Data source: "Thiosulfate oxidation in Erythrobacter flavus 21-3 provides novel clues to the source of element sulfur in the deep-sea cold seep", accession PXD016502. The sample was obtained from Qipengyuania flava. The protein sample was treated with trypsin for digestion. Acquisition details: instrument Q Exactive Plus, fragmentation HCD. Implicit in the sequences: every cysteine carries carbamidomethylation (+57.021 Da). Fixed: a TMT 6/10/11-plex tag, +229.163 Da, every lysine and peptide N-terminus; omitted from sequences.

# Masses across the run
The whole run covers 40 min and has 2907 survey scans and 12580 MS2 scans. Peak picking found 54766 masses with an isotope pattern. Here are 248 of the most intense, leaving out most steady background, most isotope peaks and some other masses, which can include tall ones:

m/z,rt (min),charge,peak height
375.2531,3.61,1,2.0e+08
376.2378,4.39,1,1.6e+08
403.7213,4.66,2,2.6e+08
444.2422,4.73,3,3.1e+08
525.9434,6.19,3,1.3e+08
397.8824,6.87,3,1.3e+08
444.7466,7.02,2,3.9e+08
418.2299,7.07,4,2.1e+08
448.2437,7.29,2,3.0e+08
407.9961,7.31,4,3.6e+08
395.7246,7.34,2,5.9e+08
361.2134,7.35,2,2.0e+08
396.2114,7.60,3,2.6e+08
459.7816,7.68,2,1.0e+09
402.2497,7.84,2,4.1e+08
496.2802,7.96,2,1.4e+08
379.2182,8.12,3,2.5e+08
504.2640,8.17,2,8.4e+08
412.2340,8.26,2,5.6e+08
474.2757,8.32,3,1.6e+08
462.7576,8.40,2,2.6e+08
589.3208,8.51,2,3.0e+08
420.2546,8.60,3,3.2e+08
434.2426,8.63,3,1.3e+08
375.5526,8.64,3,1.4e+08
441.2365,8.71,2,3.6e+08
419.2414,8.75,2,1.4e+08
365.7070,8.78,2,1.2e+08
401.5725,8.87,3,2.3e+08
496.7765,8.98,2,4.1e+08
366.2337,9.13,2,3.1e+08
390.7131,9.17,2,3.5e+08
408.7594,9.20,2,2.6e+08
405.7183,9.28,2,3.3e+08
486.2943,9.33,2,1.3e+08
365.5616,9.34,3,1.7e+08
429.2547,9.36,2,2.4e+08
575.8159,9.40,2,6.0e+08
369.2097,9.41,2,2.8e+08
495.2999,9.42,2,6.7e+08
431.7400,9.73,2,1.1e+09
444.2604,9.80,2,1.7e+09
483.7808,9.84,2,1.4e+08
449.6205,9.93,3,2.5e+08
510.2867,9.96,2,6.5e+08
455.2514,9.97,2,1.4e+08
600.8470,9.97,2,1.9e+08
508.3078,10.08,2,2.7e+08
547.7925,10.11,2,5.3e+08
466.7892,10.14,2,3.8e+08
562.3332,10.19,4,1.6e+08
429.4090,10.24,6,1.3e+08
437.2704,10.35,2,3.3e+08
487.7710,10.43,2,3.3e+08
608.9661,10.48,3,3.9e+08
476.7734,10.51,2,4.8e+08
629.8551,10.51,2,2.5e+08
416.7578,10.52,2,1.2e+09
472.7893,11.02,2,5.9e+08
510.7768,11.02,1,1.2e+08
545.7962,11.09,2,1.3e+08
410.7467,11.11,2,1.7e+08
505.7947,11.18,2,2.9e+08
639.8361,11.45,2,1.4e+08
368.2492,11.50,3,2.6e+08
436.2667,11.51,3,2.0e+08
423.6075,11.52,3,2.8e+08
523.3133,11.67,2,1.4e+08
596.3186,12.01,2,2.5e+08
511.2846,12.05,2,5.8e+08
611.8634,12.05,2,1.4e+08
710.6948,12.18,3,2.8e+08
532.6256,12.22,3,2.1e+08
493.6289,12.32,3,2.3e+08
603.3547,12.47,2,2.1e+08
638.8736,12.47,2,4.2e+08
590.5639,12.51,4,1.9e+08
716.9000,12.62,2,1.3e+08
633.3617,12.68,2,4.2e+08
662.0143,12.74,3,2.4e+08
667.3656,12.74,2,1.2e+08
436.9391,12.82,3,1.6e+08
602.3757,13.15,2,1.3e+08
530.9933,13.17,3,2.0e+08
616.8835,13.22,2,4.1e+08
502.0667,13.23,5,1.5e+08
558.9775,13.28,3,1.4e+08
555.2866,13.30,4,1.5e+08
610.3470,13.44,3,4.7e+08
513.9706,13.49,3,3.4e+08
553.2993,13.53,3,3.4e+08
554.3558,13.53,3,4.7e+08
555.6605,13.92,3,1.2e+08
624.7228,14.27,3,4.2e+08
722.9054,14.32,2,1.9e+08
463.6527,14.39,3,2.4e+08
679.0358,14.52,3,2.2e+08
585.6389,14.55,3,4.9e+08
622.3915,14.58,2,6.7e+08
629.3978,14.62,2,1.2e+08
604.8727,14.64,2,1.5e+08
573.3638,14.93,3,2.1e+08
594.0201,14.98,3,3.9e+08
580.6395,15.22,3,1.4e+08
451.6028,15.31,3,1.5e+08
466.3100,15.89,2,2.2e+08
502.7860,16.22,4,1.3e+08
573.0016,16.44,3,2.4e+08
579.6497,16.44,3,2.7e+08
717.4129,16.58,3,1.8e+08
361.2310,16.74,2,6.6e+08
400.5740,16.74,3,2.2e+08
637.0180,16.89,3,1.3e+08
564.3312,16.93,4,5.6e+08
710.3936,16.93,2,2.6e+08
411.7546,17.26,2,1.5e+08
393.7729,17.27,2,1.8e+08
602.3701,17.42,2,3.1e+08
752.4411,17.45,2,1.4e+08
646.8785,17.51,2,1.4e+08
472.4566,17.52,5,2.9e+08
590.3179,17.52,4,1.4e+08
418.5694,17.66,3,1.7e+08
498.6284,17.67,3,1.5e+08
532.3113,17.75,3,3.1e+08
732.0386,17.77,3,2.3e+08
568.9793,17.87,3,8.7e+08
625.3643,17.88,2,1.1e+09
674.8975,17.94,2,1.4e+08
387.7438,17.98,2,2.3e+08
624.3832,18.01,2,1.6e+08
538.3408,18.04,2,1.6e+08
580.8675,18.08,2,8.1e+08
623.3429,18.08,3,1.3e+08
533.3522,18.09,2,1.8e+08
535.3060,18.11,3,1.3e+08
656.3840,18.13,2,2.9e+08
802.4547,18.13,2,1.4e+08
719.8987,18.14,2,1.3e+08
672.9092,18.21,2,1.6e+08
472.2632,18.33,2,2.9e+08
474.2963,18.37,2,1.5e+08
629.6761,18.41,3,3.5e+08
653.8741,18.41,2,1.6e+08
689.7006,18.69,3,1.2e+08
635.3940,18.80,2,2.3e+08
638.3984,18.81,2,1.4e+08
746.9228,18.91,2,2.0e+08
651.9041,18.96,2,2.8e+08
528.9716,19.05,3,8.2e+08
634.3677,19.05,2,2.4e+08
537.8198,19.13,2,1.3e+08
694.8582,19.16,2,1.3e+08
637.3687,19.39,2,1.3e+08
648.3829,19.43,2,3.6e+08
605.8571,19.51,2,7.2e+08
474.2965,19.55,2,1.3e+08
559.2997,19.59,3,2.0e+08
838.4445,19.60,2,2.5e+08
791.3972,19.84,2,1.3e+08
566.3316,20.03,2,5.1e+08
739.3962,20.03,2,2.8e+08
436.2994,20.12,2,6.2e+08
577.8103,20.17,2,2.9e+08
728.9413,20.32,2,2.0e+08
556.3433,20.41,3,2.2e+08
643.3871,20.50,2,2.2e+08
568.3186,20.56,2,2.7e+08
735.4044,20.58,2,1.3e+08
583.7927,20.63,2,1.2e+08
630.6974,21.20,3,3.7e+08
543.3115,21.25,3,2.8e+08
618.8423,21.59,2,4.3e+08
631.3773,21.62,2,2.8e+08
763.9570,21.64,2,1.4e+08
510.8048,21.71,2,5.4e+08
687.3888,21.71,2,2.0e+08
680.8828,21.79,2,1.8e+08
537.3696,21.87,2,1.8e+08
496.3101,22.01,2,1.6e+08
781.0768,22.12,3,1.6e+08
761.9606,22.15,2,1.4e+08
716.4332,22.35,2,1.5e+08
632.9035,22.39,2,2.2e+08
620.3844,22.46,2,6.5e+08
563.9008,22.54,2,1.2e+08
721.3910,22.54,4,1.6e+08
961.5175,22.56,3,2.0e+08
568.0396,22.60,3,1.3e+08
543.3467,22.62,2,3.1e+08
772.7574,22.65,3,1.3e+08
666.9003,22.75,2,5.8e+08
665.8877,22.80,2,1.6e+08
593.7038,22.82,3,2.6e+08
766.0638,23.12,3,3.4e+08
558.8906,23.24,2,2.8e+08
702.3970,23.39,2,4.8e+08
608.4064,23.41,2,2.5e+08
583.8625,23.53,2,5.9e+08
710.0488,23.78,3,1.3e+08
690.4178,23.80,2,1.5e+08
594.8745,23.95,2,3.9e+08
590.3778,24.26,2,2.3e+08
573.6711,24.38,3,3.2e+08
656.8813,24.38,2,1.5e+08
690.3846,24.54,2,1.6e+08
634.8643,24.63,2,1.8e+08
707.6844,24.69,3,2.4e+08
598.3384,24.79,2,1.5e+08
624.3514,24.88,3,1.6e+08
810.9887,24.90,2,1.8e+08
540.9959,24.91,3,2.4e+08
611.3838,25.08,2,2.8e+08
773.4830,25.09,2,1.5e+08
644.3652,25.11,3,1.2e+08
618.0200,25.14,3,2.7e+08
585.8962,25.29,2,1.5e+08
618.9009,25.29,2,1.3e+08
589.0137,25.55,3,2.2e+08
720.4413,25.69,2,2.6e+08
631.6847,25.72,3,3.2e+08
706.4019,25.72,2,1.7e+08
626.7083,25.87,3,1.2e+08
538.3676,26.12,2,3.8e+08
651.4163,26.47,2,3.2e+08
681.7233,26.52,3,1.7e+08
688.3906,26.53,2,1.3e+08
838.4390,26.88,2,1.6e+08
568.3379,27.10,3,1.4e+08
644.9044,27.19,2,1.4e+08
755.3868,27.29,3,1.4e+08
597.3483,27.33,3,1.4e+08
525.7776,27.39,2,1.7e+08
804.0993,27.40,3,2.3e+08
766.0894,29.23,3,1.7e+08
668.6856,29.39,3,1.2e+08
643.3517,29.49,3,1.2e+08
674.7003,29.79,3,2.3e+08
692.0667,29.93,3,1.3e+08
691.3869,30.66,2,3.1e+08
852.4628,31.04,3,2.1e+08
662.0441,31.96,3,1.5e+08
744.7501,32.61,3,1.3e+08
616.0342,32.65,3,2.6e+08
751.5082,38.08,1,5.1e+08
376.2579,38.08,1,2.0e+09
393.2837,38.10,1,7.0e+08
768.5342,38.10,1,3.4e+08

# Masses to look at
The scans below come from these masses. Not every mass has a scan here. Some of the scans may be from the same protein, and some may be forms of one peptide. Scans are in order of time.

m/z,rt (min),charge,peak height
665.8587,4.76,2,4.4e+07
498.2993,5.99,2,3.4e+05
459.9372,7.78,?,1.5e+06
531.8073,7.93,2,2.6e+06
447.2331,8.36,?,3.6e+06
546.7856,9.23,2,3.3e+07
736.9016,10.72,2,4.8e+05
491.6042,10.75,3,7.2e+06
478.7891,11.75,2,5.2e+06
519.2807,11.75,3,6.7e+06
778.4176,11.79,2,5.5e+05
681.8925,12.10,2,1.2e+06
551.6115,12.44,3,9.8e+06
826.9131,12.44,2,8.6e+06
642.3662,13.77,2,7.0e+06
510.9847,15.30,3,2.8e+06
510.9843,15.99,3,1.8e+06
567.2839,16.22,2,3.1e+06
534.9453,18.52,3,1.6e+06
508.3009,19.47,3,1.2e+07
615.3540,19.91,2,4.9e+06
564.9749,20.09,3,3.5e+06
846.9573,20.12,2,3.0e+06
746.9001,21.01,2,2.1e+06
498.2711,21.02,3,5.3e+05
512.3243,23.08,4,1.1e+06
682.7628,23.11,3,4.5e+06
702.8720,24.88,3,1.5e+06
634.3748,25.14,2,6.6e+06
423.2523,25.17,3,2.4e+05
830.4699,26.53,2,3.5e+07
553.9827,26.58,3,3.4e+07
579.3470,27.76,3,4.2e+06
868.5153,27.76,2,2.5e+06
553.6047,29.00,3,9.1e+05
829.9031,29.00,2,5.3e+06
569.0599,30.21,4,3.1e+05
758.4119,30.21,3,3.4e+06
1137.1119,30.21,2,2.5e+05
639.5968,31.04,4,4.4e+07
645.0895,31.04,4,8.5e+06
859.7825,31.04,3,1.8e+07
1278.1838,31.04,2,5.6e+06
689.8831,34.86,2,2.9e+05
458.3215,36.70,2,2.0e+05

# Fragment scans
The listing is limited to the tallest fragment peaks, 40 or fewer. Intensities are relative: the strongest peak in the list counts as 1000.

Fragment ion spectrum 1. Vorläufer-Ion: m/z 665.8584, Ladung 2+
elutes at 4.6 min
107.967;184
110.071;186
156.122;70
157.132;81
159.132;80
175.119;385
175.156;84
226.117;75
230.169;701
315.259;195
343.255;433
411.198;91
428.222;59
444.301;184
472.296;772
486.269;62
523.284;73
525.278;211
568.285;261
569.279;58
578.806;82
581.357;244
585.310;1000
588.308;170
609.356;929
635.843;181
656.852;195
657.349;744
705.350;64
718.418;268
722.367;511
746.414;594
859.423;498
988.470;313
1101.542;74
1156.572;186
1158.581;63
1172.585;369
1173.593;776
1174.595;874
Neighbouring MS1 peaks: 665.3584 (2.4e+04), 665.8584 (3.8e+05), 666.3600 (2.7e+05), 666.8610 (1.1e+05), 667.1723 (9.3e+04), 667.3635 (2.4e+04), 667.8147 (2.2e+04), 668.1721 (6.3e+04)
What each peak is:
175.119: y1
230.169: cleaved tag
315.259: a1
343.255: b1
444.301: a2
472.296: b2
578.806: b8^2+
656.852: parent-18^2+
657.349: parent-17^2+
705.350: y5
859.423: y7
988.470: y8
Best candidate: LEPGERMNR
Confidence: weak, 40%

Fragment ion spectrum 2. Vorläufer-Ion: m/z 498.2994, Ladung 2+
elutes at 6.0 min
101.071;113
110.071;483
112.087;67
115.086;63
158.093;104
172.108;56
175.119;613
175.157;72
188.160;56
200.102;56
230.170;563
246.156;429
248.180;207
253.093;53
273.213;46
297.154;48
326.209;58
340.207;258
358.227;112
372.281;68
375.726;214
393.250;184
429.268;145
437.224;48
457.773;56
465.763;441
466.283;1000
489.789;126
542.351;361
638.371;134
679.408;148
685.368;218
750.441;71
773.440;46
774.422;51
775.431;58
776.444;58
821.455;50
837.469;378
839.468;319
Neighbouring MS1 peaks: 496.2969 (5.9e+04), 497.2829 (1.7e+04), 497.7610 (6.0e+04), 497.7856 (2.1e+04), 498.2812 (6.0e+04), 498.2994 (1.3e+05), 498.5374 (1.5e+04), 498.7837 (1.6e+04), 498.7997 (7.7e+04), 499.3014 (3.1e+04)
What each peak is:
101.071: imm(Q)
110.071: imm(H)
112.087: imm(R-17)
158.093: y1-17
175.119: y1
230.170: cleaved tag
246.156: y2
340.207: b4^2+
358.227: b1
375.726: b5^2+
429.268: b2
437.224: y4-17
489.789: parent-17^2+
542.351: b3
638.371: y6
679.408: b4
750.441: b5
Best candidate: QALHAAR
Confidence: very strong, 99%

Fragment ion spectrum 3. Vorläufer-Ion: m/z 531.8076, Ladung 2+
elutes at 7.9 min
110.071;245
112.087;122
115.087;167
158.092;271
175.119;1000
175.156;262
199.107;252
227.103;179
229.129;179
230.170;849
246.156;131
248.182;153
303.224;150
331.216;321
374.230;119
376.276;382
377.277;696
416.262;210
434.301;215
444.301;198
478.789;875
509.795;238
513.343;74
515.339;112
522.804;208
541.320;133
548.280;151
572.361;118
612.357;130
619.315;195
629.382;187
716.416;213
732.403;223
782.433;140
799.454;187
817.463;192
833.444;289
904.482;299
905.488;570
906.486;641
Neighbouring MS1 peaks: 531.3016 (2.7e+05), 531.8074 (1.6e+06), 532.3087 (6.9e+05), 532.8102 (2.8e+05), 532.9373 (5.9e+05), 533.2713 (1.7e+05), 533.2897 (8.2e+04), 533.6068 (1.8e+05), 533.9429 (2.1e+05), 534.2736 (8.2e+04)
What each peak is:
112.087: imm(R-17)
158.092: y1-17
175.119: y1
229.129: y2-17
230.170: cleaved tag
246.156: y2
303.224: a1
331.216: b1
444.301: b2
515.339: b3
522.804: parent-18^2+
548.280: y6
572.361: b4
619.315: y7
629.382: b5
716.416: b6
732.403: y8
799.454: b7-18
817.463: b7
Best candidate: TLAGGSTAR
Confidence: very strong, 99%

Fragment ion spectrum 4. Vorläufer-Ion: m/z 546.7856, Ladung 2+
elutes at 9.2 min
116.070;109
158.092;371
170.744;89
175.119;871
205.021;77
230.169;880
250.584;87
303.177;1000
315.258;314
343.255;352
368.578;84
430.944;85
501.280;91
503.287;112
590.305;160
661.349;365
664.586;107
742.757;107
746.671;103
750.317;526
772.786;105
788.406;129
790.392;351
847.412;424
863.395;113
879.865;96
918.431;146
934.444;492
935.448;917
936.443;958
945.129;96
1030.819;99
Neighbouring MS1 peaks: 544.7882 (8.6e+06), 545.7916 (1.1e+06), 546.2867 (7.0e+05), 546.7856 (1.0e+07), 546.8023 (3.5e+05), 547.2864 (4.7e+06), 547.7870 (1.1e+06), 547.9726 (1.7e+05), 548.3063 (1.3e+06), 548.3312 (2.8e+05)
What each peak is:
158.092: y1-17
175.119: y1
230.169: cleaved tag
303.177: y3
315.258: a1
343.255: b1
503.287: b2
590.305: b3
661.349: b4
750.317: y7
790.392: b5
847.412: b6
Best candidate: ICSAEGAR
Confidence: very strong, 99%

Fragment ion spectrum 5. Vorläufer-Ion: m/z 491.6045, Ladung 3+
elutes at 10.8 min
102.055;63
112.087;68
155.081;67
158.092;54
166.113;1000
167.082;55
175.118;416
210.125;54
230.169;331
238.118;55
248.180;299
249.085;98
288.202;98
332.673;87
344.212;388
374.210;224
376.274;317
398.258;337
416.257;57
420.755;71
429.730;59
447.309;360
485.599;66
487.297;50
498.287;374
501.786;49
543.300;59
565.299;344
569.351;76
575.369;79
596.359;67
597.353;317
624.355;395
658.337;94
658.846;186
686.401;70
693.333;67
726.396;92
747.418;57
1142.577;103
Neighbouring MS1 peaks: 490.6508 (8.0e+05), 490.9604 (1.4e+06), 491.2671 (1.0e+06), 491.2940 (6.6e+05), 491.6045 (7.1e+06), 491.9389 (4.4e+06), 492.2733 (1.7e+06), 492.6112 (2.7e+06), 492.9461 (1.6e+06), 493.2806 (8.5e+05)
What each peak is:
102.055: imm(E)
112.087: imm(R-17)
155.081: internal PG
158.092: y1-17
166.113: y2^2+
175.118: y1
230.169: cleaved tag
344.212: b1
374.210: y6^2+
485.599: parent-18^3+
498.287: b3
565.299: y10^2+
597.353: b4
726.396: b5
1142.577: b9
Best candidate: NPGVETSLDRR
Confidence: very strong, 99%

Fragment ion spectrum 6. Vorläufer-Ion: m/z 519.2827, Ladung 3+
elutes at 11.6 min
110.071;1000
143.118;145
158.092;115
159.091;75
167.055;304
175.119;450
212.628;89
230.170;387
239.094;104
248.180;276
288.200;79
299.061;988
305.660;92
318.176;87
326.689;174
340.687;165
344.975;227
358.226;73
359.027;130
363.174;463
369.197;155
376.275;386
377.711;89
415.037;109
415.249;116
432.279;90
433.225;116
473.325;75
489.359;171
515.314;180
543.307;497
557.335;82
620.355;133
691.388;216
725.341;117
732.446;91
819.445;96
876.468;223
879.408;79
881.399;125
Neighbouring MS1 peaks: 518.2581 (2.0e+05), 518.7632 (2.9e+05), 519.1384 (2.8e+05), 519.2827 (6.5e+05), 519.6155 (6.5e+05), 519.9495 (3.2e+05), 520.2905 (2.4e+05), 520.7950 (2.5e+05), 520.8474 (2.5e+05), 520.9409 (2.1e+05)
What each peak is:
110.071: imm(H)
158.092: y1-17
175.119: y1
230.170: cleaved tag
288.200: y2
340.687: b4^2+
358.226: b1
369.197: b5^2+
415.249: b2
433.225: b6^2+
515.314: a3
543.307: b3
620.355: y5
691.388: y6
819.445: y7
876.468: y8
Best candidate: QGQHGQAANFLR
Confidence: very strong, 99%

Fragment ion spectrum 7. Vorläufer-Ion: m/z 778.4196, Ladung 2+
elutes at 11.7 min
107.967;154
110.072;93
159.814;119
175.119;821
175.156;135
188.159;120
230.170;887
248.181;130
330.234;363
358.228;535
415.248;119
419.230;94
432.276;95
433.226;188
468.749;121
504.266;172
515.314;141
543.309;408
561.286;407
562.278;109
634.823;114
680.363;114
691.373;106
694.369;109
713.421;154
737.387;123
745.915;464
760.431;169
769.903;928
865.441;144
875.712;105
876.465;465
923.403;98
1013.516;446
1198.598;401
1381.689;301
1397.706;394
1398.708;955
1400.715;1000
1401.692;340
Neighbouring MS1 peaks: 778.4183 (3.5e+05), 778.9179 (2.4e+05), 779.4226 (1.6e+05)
Same neutral mass as scan 6, at another charge and at about the same time. Shared peaks include that scan's b1, b2, b3, b6^2+, y1 and y8.
What each peak is:
110.072: imm(H)
175.119: y1
230.170: cleaved tag
330.234: a1
358.228: b1
415.248: b2
433.226: b6^2+
468.749: b7^2+
504.266: b8^2+
515.314: a3
543.309: b3
561.286: b9^2+
634.823: b10^2+
680.363: b4
691.373: b11^2+
737.387: b5
769.903: parent-17^2+
865.441: b6
876.465: y8
1013.516: y9
1198.598: y11
Best candidate: QGQHGQAANFLR
Confidence: very strong, 99%

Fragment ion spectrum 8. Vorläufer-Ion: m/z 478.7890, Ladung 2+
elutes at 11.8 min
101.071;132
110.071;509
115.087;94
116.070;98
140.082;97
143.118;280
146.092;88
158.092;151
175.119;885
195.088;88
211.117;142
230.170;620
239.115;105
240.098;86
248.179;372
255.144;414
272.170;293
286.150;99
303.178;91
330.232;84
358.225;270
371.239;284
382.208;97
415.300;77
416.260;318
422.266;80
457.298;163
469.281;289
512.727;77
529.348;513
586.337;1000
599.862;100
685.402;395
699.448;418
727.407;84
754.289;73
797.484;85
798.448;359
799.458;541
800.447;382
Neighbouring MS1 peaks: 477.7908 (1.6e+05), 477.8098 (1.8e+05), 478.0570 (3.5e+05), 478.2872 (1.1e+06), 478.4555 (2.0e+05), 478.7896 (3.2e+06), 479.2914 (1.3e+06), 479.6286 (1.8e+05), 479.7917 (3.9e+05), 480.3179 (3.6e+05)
What each peak is: none
Best candidate: not identified

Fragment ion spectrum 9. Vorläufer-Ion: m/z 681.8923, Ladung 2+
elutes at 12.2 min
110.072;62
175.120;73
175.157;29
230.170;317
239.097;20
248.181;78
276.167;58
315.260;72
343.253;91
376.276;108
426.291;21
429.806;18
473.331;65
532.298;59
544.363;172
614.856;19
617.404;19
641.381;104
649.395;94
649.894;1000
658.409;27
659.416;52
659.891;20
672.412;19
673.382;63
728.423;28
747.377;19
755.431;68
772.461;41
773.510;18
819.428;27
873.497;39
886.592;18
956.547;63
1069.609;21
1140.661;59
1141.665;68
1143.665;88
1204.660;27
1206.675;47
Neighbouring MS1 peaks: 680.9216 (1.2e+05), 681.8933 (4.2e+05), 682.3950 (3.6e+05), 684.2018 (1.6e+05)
What each peak is:
230.170: cleaved tag
315.260: a1
343.253: b1
376.276: y1
426.291: b2-64
544.363: y3
641.381: y4-17
649.894: parent-64^2+
658.409: y4
673.382: parent-17^2+
755.431: y5-17
772.461: y5
819.428: b5
873.497: y6
Best candidate: LM(ox)TNNPAK
Confidence: very strong, 99%

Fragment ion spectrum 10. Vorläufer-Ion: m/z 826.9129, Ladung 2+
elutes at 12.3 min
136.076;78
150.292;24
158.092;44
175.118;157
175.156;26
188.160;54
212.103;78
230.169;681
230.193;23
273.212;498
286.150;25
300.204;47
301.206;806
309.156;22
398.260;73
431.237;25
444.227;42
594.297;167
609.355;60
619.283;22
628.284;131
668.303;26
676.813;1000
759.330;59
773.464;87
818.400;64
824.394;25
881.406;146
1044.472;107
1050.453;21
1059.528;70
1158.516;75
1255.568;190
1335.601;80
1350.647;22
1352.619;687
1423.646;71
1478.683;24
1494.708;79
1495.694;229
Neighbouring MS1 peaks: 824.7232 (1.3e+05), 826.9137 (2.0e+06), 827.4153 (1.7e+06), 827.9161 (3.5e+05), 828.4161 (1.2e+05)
What each peak is:
136.076: imm(Y)
158.092: y1-17
175.118: y1
212.103: internal PN
230.169: cleaved tag
273.212: a1
286.150: y2-17
301.206: b1
309.156: internal PPN
398.260: b2
431.237: y3
594.297: y4
609.355: b4
619.283: y10-18^2+
628.284: y10^2+
668.303: y11-17^2+
676.813: y11^2+
818.400: parent-17^2+
824.394: y6
881.406: y7
1044.472: y8
1059.528: b8
1158.516: y9
1255.568: y10
1335.601: y11-17
1350.647: b10
1352.619: y11
Best candidate: APPNYGTEYQQR
Confidence: very strong, 99%

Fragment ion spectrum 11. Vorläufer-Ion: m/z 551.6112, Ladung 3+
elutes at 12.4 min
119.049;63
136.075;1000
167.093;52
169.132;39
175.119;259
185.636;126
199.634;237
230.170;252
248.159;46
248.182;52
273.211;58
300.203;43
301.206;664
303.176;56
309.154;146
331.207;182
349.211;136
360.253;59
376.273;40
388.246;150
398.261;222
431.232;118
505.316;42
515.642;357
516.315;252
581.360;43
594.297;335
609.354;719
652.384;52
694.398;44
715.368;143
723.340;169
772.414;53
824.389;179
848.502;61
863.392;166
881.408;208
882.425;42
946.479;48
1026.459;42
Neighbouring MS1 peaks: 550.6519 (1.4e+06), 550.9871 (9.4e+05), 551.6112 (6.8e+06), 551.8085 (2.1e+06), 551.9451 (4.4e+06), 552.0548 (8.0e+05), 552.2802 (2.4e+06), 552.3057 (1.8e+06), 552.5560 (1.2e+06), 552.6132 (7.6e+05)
The same neutral mass as scan 10, at another charge and at about the same time. Recurring here: that scan's b1, b2, b4, y1, y3, y4, y6 and y7.
What each peak is:
136.075: imm(Y)
175.119: y1
230.170: cleaved tag
273.211: a1
301.206: b1
303.176: y2
309.154: internal PPN
398.261: b2
431.232: y3
581.360: a4
594.297: y4
609.354: b4
723.340: y5
772.414: b5
824.389: y6
863.392: y7-18
881.408: y7
1026.459: y8-18
Best candidate: APPNYGTEYQQR
Confidence: very strong, 99%

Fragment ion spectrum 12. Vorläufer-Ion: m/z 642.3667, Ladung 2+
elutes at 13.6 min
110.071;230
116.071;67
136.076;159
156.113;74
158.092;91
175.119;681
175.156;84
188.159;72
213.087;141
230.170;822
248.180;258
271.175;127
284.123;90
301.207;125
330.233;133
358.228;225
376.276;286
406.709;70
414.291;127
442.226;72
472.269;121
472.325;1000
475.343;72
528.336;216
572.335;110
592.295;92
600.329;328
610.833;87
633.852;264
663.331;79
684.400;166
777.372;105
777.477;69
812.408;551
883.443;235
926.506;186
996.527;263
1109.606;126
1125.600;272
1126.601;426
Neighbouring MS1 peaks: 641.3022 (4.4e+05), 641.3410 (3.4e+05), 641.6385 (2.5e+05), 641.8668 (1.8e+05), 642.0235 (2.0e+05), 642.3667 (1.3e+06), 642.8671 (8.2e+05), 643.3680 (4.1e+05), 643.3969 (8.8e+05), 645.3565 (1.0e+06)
What each peak is:
158.092: y1-17
175.119: y1
213.087: internal PD
230.170: cleaved tag
271.175: y2-17
284.123: internal PDA
330.233: a1
358.228: b1
472.269: b2
472.325: y4
572.335: a3
600.329: b3
633.852: parent-17^2+
684.400: y6
812.408: b5
883.443: b6
926.506: y8
996.527: b7
1109.606: b8
Best candidate: QNQPDALIR
Confidence: very strong, 99%

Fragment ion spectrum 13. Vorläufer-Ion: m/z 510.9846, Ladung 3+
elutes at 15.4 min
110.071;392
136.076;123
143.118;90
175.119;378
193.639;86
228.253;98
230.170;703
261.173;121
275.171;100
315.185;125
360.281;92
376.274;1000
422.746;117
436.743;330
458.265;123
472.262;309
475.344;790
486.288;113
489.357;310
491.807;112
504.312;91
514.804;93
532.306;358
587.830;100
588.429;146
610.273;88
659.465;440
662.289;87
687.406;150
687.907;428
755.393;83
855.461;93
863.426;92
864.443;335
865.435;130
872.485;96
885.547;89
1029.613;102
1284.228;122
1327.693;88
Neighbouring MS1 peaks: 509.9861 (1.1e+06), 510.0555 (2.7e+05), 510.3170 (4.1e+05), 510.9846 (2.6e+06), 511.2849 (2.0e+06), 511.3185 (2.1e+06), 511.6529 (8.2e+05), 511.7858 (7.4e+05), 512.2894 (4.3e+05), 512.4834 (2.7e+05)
What each peak is:
136.076: imm(Y)
193.639: b1^2+
230.170: cleaved tag
275.171: b2^2+
315.185: b3-17^2+
376.274: y1
436.743: b5^2+
472.262: b6^2+
475.344: y2
491.807: y7^2+
532.306: b2-17
588.429: y3
659.465: y4
855.461: b5-17
872.485: b5
885.547: y6
Best candidate: RYPPEAIVK
Confidence: very strong, 99%

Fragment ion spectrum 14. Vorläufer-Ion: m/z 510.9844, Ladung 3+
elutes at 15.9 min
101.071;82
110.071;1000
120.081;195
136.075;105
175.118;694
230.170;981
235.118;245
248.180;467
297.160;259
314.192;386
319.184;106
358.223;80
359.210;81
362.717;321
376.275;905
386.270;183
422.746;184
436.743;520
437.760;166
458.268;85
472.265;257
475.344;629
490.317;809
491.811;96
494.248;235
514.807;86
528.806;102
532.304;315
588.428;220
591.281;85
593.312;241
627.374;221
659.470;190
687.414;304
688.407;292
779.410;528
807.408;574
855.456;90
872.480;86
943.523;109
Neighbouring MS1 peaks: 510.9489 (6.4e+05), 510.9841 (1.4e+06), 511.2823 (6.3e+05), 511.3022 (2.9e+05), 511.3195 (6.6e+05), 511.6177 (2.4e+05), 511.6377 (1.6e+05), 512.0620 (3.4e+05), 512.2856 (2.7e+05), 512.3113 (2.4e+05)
Same precursor as scan 13. Recurring here: that scan's b5, b5^2+, b6^2+, y1, y2, y3, y4 and y7^2+.
What each peak is:
136.075: imm(Y)
230.170: cleaved tag
376.275: y1
386.270: b1
436.743: b5^2+
472.265: b6^2+
475.344: y2
491.811: y7^2+
528.806: b7^2+
532.304: b2-17
588.428: y3
659.470: y4
855.456: b5-17
872.480: b5
943.523: b6
Best candidate: RYPPEAIVK
Confidence: very strong, 99%

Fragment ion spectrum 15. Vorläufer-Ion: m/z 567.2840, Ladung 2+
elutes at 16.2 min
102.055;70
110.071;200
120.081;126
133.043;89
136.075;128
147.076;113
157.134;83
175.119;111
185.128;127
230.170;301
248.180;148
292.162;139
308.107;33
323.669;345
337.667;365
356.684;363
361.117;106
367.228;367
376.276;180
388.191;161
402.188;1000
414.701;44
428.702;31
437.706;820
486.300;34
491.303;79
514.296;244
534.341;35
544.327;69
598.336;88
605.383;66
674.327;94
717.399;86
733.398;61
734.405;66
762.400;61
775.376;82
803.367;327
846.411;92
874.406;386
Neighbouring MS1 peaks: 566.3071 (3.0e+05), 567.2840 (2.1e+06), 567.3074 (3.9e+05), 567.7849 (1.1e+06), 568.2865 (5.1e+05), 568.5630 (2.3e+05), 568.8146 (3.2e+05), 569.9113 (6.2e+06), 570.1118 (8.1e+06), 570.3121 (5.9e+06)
What each peak is:
102.055: imm(E)
110.071: imm(H)
120.081: imm(F)
133.043: imm(C(cam))
147.076: y2
157.134: internal AL-28
185.128: internal AL
230.170: cleaved tag
308.107: internal FC
361.117: internal CEA
367.228: b1
402.188: b4^2+
428.702: b5-18^2+
437.706: b5^2+
486.300: a2
514.296: b2
674.327: b3
775.376: a4
803.367: b4
846.411: a5
874.406: b5
Best candidate: HFCEALAG
Confidence: very strong, 98%

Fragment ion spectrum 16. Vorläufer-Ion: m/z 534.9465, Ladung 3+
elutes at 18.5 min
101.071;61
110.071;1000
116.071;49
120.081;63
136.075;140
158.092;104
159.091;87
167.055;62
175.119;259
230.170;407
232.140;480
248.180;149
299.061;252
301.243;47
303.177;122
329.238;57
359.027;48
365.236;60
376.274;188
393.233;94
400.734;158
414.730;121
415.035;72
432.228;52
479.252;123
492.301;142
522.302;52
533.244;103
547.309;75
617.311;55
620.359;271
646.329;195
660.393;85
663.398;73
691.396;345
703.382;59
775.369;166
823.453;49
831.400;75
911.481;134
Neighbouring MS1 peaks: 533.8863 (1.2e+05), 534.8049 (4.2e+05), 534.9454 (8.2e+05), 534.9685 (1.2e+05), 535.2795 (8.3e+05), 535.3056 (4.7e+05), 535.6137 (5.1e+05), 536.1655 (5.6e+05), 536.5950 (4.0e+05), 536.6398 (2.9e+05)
What each peak is:
101.071: imm(Q)
110.071: imm(H)
136.075: imm(Y)
158.092: y1-17
159.091: imm(W)
175.119: y1
230.170: cleaved tag
232.140: y2
365.236: a1
393.233: b1
414.730: b5^2+
479.252: b6^2+
492.301: b2
533.244: y4
620.359: b3
646.329: y5
663.398: a4
691.396: b4
775.369: y6
Best candidate: YVQAHELWDGR
Confidence: very strong, 99%

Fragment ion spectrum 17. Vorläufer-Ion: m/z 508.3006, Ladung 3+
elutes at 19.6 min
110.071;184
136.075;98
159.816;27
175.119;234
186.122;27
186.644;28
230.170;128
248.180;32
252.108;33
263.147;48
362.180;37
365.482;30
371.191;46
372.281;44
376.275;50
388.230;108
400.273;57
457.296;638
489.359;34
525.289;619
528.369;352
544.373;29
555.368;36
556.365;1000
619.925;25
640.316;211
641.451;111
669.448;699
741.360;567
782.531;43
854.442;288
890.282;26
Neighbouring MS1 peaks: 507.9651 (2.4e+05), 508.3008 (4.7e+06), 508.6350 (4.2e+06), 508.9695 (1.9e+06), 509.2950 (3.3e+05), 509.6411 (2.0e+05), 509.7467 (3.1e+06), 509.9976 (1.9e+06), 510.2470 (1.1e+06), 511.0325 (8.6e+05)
What each peak is:
110.071: imm(H)
175.119: y1
230.170: cleaved tag
252.108: internal HN
263.147: y4^2+
362.180: y6-18^2+
372.281: a2
388.230: y3
400.273: b2
457.296: b3
525.289: y4
528.369: a4
556.365: b4
640.316: y5
641.451: a5
669.448: b5
741.360: y6
782.531: b6
854.442: y7
Best candidate: GIGVLITDHNVR
Confidence: very strong, 99%

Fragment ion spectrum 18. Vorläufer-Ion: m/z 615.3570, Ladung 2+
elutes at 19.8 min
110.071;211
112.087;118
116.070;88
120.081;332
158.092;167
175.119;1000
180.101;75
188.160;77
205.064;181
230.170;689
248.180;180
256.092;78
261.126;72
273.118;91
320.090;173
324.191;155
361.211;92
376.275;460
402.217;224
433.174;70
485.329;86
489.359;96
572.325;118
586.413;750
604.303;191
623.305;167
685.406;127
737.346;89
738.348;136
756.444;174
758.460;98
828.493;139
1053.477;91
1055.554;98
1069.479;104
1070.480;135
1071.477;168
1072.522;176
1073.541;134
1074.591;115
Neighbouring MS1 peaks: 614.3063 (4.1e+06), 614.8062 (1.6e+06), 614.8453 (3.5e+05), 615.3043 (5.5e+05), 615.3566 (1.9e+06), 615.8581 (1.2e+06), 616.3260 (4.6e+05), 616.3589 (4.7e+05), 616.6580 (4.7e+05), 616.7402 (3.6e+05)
What each peak is:
112.087: imm(R-17)
158.092: y1-17
175.119: y1
230.170: cleaved tag
273.118: y2-17
402.217: b2
572.325: b4
685.406: b5
756.444: b6
828.493: y8
Best candidate: GDIGIALADR
Confidence: very strong, 99%

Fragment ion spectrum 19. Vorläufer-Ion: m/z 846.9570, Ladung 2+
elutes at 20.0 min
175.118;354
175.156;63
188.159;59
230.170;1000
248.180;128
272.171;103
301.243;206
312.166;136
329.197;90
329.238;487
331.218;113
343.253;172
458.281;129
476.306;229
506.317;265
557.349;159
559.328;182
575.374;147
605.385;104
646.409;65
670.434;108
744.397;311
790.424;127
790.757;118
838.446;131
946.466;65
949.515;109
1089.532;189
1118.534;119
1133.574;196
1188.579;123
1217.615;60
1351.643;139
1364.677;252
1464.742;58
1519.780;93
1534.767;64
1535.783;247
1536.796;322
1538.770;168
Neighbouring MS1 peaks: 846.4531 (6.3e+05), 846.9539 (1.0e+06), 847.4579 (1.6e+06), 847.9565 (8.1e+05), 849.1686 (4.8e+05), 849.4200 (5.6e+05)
What each peak is:
175.118: y1
230.170: cleaved tag
301.243: a1
312.166: y3-17
329.197: y3
329.238: b1
476.306: b2
575.374: b3
646.409: b4
744.397: y7
838.446: parent-17^2+
946.466: y9
949.515: b7
1118.534: y11
1217.615: y12
1364.677: y13
Best candidate: VFVATSDTLNSPGR
Confidence: very strong, 99%

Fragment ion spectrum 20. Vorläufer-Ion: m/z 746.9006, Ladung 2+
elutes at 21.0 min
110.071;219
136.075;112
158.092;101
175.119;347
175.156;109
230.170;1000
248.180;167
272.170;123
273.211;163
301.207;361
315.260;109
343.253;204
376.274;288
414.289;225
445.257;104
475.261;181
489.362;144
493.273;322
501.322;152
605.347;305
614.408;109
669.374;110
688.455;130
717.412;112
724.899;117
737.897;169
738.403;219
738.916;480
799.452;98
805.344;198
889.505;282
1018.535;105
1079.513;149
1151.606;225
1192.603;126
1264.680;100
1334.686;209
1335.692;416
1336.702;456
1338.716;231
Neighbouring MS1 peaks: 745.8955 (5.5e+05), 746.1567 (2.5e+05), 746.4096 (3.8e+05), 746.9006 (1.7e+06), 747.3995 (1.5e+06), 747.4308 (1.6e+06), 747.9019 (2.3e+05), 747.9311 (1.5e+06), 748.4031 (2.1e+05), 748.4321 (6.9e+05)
What each peak is:
158.092: y1-17
175.119: y1
230.170: cleaved tag
273.211: a1
301.207: b1
414.289: b2
475.261: y4
501.322: b3
614.408: b4
737.897: parent-18^2+
738.403: parent-18^2+ iso1
805.344: y6-17
889.505: b6
1018.535: b7
1079.513: y9
1192.603: y10
Best candidate: ALSLGW(diox)ETQAR
Confidence: strong, 90%

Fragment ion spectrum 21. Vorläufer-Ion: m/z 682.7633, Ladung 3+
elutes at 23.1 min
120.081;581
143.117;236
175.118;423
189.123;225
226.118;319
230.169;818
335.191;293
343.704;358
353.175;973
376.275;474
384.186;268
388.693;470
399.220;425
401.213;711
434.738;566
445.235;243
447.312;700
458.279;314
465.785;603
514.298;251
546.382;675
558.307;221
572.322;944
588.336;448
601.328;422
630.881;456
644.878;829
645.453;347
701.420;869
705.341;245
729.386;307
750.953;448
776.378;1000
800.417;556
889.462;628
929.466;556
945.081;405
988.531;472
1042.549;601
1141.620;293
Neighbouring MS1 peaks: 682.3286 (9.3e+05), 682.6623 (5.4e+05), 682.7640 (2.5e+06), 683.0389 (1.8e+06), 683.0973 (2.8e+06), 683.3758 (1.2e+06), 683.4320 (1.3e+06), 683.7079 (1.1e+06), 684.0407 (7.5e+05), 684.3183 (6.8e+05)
What each peak is:
230.169: cleaved tag
376.275: y1
447.312: y2
458.279: b2
465.785: b4^2+
546.382: y3
588.336: b7^2+
644.878: b8^2+
645.453: y4
701.420: b9^2+
750.953: b10^2+
Best candidate: IDKDTSGLLVVAK
Confidence: very strong, 99%

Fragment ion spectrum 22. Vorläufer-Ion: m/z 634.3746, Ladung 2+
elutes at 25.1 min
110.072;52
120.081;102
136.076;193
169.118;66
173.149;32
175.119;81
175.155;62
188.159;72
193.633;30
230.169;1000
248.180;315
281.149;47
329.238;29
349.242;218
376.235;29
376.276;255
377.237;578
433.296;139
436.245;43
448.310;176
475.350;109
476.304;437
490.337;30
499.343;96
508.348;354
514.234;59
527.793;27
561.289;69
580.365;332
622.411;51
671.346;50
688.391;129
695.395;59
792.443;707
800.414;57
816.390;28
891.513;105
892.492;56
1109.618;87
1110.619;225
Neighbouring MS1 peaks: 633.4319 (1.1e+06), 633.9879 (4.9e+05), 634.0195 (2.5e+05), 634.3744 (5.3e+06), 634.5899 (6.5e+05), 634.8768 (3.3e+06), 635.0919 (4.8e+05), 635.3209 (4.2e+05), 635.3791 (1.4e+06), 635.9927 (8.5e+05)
What each peak is:
120.081: imm(F)
230.169: cleaved tag
349.242: a1
376.276: y1
377.237: b1
433.296: y2
448.310: a2
476.304: b2
580.365: y3
688.391: b4
695.395: y4
792.443: y5
891.513: y6
892.492: b6
Best candidate: FVPDFGK
Confidence: very strong, 99%

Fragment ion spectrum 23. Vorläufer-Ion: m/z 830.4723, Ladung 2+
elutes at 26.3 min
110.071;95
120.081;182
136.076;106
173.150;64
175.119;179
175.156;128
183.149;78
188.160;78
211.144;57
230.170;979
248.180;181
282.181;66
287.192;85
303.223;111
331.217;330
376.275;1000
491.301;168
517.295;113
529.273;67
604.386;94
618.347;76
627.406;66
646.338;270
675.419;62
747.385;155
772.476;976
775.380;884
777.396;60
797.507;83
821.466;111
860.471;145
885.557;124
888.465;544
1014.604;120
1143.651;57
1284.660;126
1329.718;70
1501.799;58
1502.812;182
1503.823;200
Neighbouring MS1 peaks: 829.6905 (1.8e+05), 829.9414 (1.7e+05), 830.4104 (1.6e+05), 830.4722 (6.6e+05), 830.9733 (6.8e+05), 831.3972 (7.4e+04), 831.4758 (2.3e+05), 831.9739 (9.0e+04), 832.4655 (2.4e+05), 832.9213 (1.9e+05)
What each peak is:
183.149: internal IP-28
211.144: internal IP
230.170: cleaved tag
282.181: internal IPA
303.223: a1
331.217: b1
376.275: y1
491.301: y2
517.295: b2
604.386: y3
618.347: a3
646.338: b3
675.419: y4
747.385: a4
772.476: y5
775.380: b4
821.466: parent-18^2+
860.471: a5
885.557: y6
888.465: b5
1014.604: y7
1143.651: y8
1284.660: b9
1329.718: y9
Best candidate: TWEEIPALDK
Confidence: very strong, 99%

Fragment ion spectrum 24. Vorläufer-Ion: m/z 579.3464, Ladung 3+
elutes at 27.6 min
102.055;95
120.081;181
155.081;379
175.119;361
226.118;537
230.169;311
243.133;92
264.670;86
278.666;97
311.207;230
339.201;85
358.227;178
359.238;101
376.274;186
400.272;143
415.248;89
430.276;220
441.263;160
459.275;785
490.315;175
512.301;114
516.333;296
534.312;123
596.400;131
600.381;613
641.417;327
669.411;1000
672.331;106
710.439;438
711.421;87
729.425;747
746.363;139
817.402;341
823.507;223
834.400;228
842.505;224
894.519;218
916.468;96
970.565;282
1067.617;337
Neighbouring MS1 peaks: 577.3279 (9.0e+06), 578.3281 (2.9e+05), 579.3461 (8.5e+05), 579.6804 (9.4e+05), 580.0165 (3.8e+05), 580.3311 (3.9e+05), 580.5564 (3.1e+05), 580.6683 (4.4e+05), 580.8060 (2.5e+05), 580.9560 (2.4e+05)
What each peak is:
102.055: imm(E)
155.081: internal PG
175.119: y1
226.118: internal PGA
230.169: cleaved tag
243.133: internal IE
339.201: internal IPGA
358.227: b1
359.238: y3
430.276: y4
441.263: b2-18
459.275: b2
534.312: y11^2+
600.381: y6
641.417: a4
669.411: b4
729.425: y7
842.505: y8
894.519: b7
970.565: y10
1067.617: y11
Best candidate: QTPIPGAIEGIAALR
Confidence: very strong, 99%

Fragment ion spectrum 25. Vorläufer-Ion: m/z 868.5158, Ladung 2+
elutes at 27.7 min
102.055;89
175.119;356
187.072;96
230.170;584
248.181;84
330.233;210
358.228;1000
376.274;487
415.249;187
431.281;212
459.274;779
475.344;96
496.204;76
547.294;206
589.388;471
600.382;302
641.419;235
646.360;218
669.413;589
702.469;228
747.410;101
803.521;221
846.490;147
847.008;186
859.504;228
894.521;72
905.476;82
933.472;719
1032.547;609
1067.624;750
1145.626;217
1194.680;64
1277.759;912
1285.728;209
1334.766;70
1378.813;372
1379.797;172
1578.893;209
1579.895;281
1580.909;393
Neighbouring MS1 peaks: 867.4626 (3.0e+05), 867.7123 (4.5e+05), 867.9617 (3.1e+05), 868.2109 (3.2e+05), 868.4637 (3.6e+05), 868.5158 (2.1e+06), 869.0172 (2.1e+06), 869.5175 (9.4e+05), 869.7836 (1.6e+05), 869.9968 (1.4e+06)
The same neutral mass as scan 24, at another charge and at about the same time. The peaks in common include that scan's b1, b2, b4, b7, y1, y6 and y11.
What each peak is:
102.055: imm(E)
175.119: y1
187.072: internal EG
230.170: cleaved tag
330.233: a1
358.228: b1
431.281: a2
459.274: b2
600.382: y6
641.419: a4
669.413: b4
859.504: parent-18^2+
894.521: b7
1067.624: y11
1277.759: y13
1378.813: y14
Best candidate: QTPIPGAIEGIAALR
Confidence: strong, 90%

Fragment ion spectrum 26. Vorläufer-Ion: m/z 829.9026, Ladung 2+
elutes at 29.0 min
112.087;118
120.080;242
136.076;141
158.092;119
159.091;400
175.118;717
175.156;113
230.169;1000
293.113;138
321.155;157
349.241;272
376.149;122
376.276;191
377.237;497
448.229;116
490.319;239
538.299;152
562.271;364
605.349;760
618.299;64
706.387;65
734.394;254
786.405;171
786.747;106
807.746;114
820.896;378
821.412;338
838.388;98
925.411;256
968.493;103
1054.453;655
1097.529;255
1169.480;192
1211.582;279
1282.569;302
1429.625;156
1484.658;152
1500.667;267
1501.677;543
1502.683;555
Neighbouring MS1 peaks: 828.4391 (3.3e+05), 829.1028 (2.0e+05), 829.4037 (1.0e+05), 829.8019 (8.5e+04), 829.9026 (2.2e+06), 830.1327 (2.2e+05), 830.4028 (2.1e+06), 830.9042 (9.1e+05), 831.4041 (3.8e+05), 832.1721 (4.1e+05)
What each peak is:
112.087: imm(R-17)
120.080: imm(F)
158.092: y1-17
159.091: imm(W)
175.118: y1
230.169: cleaved tag
349.241: a1
377.237: b1
448.229: y3
490.319: b2
562.271: y4
605.349: b3
734.394: b4
820.896: parent-18^2+
821.412: b5
838.388: y6
925.411: y7
968.493: b6
1054.453: y8
1097.529: b7
1169.480: y9
1211.582: b8
1282.569: y10
Best candidate: FLDESFENWSR
Confidence: very strong, 99%

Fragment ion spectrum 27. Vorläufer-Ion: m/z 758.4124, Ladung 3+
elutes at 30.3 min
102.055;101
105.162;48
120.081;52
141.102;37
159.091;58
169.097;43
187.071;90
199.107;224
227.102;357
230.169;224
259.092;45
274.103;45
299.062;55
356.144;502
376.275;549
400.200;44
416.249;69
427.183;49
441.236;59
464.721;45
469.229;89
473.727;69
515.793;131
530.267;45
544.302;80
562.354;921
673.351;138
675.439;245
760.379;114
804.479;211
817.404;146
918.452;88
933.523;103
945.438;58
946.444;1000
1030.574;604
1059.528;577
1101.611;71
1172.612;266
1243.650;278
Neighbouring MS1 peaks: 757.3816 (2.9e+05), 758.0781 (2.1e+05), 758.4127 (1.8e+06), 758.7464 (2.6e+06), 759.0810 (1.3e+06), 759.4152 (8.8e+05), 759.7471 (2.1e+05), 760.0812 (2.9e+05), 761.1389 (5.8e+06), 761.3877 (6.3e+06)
What each peak is:
102.055: imm(E)
141.102: internal AP-28
159.091: imm(W)
169.097: internal AP
187.071: internal GE
199.107: internal PE-28
227.102: internal PE
230.169: cleaved tag
259.092: internal EE
274.103: internal ESG
356.144: internal PEE
376.275: y1
416.249: b1
427.183: internal APEE
469.229: internal PEEI
515.793: y6^2+
544.302: b2
562.354: y2
673.351: b3
675.439: y3
760.379: b4
804.479: y4
817.404: b5
918.452: a6
933.523: y5
946.444: b6
1030.574: y6
1059.528: b7
1101.611: y7
1172.612: b8
1243.650: b9
Best candidate: WQESGEILAPEEIWK
Confidence: very strong, 99%

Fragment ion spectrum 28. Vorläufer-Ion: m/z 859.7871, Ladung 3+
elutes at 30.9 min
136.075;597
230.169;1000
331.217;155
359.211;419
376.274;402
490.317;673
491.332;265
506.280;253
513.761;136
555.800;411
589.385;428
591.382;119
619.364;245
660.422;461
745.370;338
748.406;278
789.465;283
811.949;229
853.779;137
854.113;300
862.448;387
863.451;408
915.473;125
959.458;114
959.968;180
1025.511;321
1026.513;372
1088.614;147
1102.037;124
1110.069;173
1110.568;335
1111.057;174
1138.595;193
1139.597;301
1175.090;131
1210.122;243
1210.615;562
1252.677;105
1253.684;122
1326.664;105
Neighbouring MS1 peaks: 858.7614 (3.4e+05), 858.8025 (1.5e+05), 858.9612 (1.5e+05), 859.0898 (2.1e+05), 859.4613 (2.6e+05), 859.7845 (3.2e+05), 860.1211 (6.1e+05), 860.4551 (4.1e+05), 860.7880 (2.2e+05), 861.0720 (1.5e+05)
What each peak is:
136.075: imm(Y)
230.169: cleaved tag
331.217: a1
359.211: b1
376.274: y1
490.317: y2
506.280: b2
589.385: y3
619.364: b3
660.422: y4
748.406: b4
789.465: y5
853.779: parent-18^3+
854.113: parent-17^3+
862.448: b5
863.451: b5 iso1
915.473: y14^2+
1025.511: b6
1026.513: b6 iso1
1088.614: y8
1110.069: y17^2+
1110.568: y17^2+ iso1
1138.595: b7
1326.664: y10
Best candidate: EFLENYLLTDEGLEAVNK, carrying a sodium ion in place of a proton (+21.982 Da) at an undetermined site
Confidence: strong, 90%

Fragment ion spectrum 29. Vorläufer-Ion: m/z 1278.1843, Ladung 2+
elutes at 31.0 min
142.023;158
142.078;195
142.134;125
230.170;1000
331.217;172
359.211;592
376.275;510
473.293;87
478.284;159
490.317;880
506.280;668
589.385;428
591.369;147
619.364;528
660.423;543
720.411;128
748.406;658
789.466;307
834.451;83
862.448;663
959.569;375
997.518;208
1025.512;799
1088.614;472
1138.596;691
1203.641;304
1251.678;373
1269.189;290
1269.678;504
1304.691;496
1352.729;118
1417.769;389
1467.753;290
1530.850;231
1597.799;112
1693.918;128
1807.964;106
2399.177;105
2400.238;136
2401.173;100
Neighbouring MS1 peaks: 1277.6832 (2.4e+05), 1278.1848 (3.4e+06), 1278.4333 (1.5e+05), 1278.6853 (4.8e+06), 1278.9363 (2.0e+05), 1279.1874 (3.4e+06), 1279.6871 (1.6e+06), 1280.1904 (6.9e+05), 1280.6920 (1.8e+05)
Relative to scan 28, the neutral mass is about 21.99 Da lighter. Recurring here: scan 28's b6, b7, y1, y2, y3, y4, y5 and y8. Moved by the same mass: that scan's y10 to 1304.691.
What each peak is:
230.170: cleaved tag
331.217: a1
359.211: b1
376.275: y1
473.293: y2-17
478.284: a2
490.317: y2
506.280: b2
589.385: y3
591.369: a3
619.364: b3
660.423: y4
720.411: a4
748.406: b4
789.466: y5
834.451: a5
862.448: b5
959.569: y7
997.518: a6
1025.512: b6
1088.614: y8
1138.596: b7
1203.641: y9
1251.678: b8
1269.678: parent-17^2+
1304.691: y10
1352.729: b9
1417.769: y11
1467.753: b10
1530.850: y12
1693.918: y13
1807.964: y14
Best candidate: EFLENYLLTDEGLEAVNK
Confidence: very strong, 99%

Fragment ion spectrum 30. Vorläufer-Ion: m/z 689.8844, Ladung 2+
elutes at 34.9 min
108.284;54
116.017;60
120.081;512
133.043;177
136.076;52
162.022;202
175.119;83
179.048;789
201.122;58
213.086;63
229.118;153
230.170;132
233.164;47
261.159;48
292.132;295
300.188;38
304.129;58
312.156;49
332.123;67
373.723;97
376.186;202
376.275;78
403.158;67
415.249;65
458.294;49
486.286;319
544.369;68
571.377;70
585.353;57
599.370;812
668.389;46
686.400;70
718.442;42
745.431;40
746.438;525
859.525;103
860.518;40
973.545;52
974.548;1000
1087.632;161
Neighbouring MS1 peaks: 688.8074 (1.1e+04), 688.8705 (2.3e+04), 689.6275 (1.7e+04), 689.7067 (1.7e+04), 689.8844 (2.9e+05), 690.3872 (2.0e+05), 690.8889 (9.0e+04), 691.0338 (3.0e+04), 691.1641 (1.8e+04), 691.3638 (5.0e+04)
What each peak is:
120.081: imm(F)
133.043: imm(C(cam))
179.048: y1
201.122: internal LD-28
229.118: internal LD
230.170: cleaved tag
233.164: internal LF-28
261.159: internal LF
292.132: y2
376.186: internal FLD
415.249: b2
458.294: a3
486.286: b3
571.377: a4
599.370: b4
718.442: a5
746.438: b5
859.525: b6
974.548: b7
1087.632: b8
Best candidate: ANALFLDLLC
Confidence: very strong, 99%

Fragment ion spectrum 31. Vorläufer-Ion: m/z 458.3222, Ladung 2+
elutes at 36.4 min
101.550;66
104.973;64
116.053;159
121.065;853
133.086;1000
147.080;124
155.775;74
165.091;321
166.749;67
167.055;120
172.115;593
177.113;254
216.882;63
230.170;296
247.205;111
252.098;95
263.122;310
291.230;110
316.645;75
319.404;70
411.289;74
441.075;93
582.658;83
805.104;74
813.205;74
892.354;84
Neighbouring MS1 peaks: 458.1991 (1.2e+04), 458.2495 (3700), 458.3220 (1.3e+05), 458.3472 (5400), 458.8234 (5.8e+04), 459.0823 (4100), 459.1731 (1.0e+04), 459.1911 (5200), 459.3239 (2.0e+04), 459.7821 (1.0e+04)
What each peak is: none
Best candidate: no peptide assigned

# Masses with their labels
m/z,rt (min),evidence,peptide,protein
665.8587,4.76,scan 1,LEPGERMNR (only a guess),"glnD, if the peptide is right"
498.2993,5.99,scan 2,QALHAAR,Pseudouridine synthase (A0A5P6NAC9)
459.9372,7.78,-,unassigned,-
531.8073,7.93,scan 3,TLAGGSTAR,DNA-binding protein (A0A222EUS2)
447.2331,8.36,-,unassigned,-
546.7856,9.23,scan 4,ICSAEGAR,TonB-dependent receptor-like beta-barrel domain-containing protein (A0A5P6ND99)
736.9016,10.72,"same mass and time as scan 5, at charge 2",NPGVETSLDRR,TonB-dependent receptor-like beta-barrel domain-containing protein (A0A5P6ND99)
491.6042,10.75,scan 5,NPGVETSLDRR,TonB-dependent receptor-like beta-barrel domain-containing protein (A0A5P6ND99)
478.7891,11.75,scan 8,unassigned,-
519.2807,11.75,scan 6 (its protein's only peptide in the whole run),QGQHGQAANFLR,Uncharacterized protein (A0A3T1CHT2) (rests on one peptide)
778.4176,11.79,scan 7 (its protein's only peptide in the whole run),QGQHGQAANFLR,Uncharacterized protein (A0A3T1CHT2) (rests on one peptide)
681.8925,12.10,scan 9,LM(ox)TNNPAK,ribA
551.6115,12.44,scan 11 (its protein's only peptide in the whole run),APPNYGTEYQQR,Arylesterase (A0A3T1CKF0) (rests on one peptide)
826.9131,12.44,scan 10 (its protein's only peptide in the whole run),APPNYGTEYQQR,Arylesterase (A0A3T1CKF0) (rests on one peptide)
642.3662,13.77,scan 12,QNQPDALIR,Mechanosensitive ion channel protein MscS (A0A5P6N7Y0)
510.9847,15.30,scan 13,RYPPEAIVK,TonB-dependent receptor-like beta-barrel domain-containing protein (A0A5P6ND99)
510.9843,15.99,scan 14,RYPPEAIVK,TonB-dependent receptor-like beta-barrel domain-containing protein (A0A5P6ND99)
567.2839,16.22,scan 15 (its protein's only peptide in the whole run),HFCEALAG,tdk (rests on one peptide)
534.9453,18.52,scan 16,YVQAHELWDGR,Mechanosensitive ion channel protein MscS (A0A5P6N7Y0)
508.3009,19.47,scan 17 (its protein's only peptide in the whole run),GIGVLITDHNVR,ABC transporter ATP-binding protein (A0A3T1CEE4) (rests on one peptide)
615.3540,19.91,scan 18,GDIGIALADR,DNA-binding protein (A0A222EUS2)
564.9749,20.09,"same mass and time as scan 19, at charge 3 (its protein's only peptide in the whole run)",VFVATSDTLNSPGR,priA (rests on one peptide)
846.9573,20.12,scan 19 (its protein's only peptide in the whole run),VFVATSDTLNSPGR,priA (rests on one peptide)
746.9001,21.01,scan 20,ALSLGW(diox)ETQAR,ribA
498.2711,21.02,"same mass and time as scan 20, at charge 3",ALSLGW(diox)ETQAR,ribA
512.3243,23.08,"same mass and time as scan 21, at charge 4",IDKDTSGLLVVAK,Pseudouridine synthase (A0A5P6NAC9)
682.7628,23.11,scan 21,IDKDTSGLLVVAK,Pseudouridine synthase (A0A5P6NAC9)
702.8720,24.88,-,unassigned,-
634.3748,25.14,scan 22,FVPDFGK,glnD
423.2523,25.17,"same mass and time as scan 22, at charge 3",FVPDFGK,glnD
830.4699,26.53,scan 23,TWEEIPALDK,malE
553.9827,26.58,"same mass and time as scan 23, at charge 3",TWEEIPALDK,malE
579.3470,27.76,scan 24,QTPIPGAIEGIAALR,HAD family hydrolase (A0A3T1CED2)
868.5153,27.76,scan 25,QTPIPGAIEGIAALR,HAD family hydrolase (A0A3T1CED2)
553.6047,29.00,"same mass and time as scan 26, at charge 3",FLDESFENWSR,Mechanosensitive ion channel protein MscS (A0A5P6N7Y0)
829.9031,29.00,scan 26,FLDESFENWSR,Mechanosensitive ion channel protein MscS (A0A5P6N7Y0)
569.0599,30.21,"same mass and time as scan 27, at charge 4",WQESGEILAPEEIWK,HAD family hydrolase (A0A3T1CED2)
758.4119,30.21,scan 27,WQESGEILAPEEIWK,HAD family hydrolase (A0A3T1CED2)
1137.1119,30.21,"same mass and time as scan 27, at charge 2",WQESGEILAPEEIWK,HAD family hydrolase (A0A3T1CED2)
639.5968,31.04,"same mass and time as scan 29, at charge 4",EFLENYLLTDEGLEAVNK,malE
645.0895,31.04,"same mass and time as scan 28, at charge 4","EFLENYLLTDEGLEAVNK, carrying a sodium ion in place of a proton (+21.982 Da) at an undetermined site",malE
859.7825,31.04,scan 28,"EFLENYLLTDEGLEAVNK and a sodium ion in place of a proton (+21.982 Da), position not fixed by the fragments",malE
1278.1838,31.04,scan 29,EFLENYLLTDEGLEAVNK,malE
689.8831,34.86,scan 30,ANALFLDLLC,glnD
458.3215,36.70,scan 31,unassigned,-

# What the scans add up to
- Scans 2 and 21: 2 peptides of Pseudouridine synthase (D0Y83_06620, A0A5P6NAC9, Qipengyuania flava). These scans cover residues 138-150 and 277-283 of its 314 residues.
- Scans 3 and 18: 2 peptides of DNA-binding protein (EKJ_15720, A0A222EUS2, Qipengyuania flava). These scans cover residues 161-170 and 322-330 of its 459 residues.
- Scans 4, 5, 13 and 14: 3 peptides of TonB-dependent receptor-like beta-barrel domain-containing protein (D0Y83_07740, A0A5P6ND99, Qipengyuania flava). These scans cover residues 120-128, 417-427 and 719-726 of its 985 residues.
- Scans 9 and 20: 2 peptides of GTP cyclohydrolase-2 (ribA, A0A5P6N9F3, Qipengyuania flava). These scans cover residues 91-101 and 292-299 of its 339 residues.
- Scans 12, 16 and 26: 3 peptides of Mechanosensitive ion channel protein MscS (D0Y83_01210, A0A5P6N7Y0, Qipengyuania flava). These scans cover residues 242-252, 281-291 and 336-344 of its 362 residues.
- Scans 22 and 30: 2 peptides of Bifunctional uridylyltransferase/uridylyl-removing enzyme (glnD, A0A3T1CFF8, Qipengyuania flava). These scans cover residues 438-447 and 468-474 of its 919 residues. Scan 1 may belong here too.
- Scans 23, 28 and 29: 2 peptides of Maltose/maltodextrin-binding periplasmic protein (malE, P0AEX9, Escherichia coli). These scans cover residues 154-163 and 304-321 of its 396 residues.
- Scans 24, 25 and 27: 2 peptides of HAD family hydrolase (EKJ_01970, A0A3T1CED2, Qipengyuania flava). These scans cover residues 46-60 and 73-87 of its 213 residues.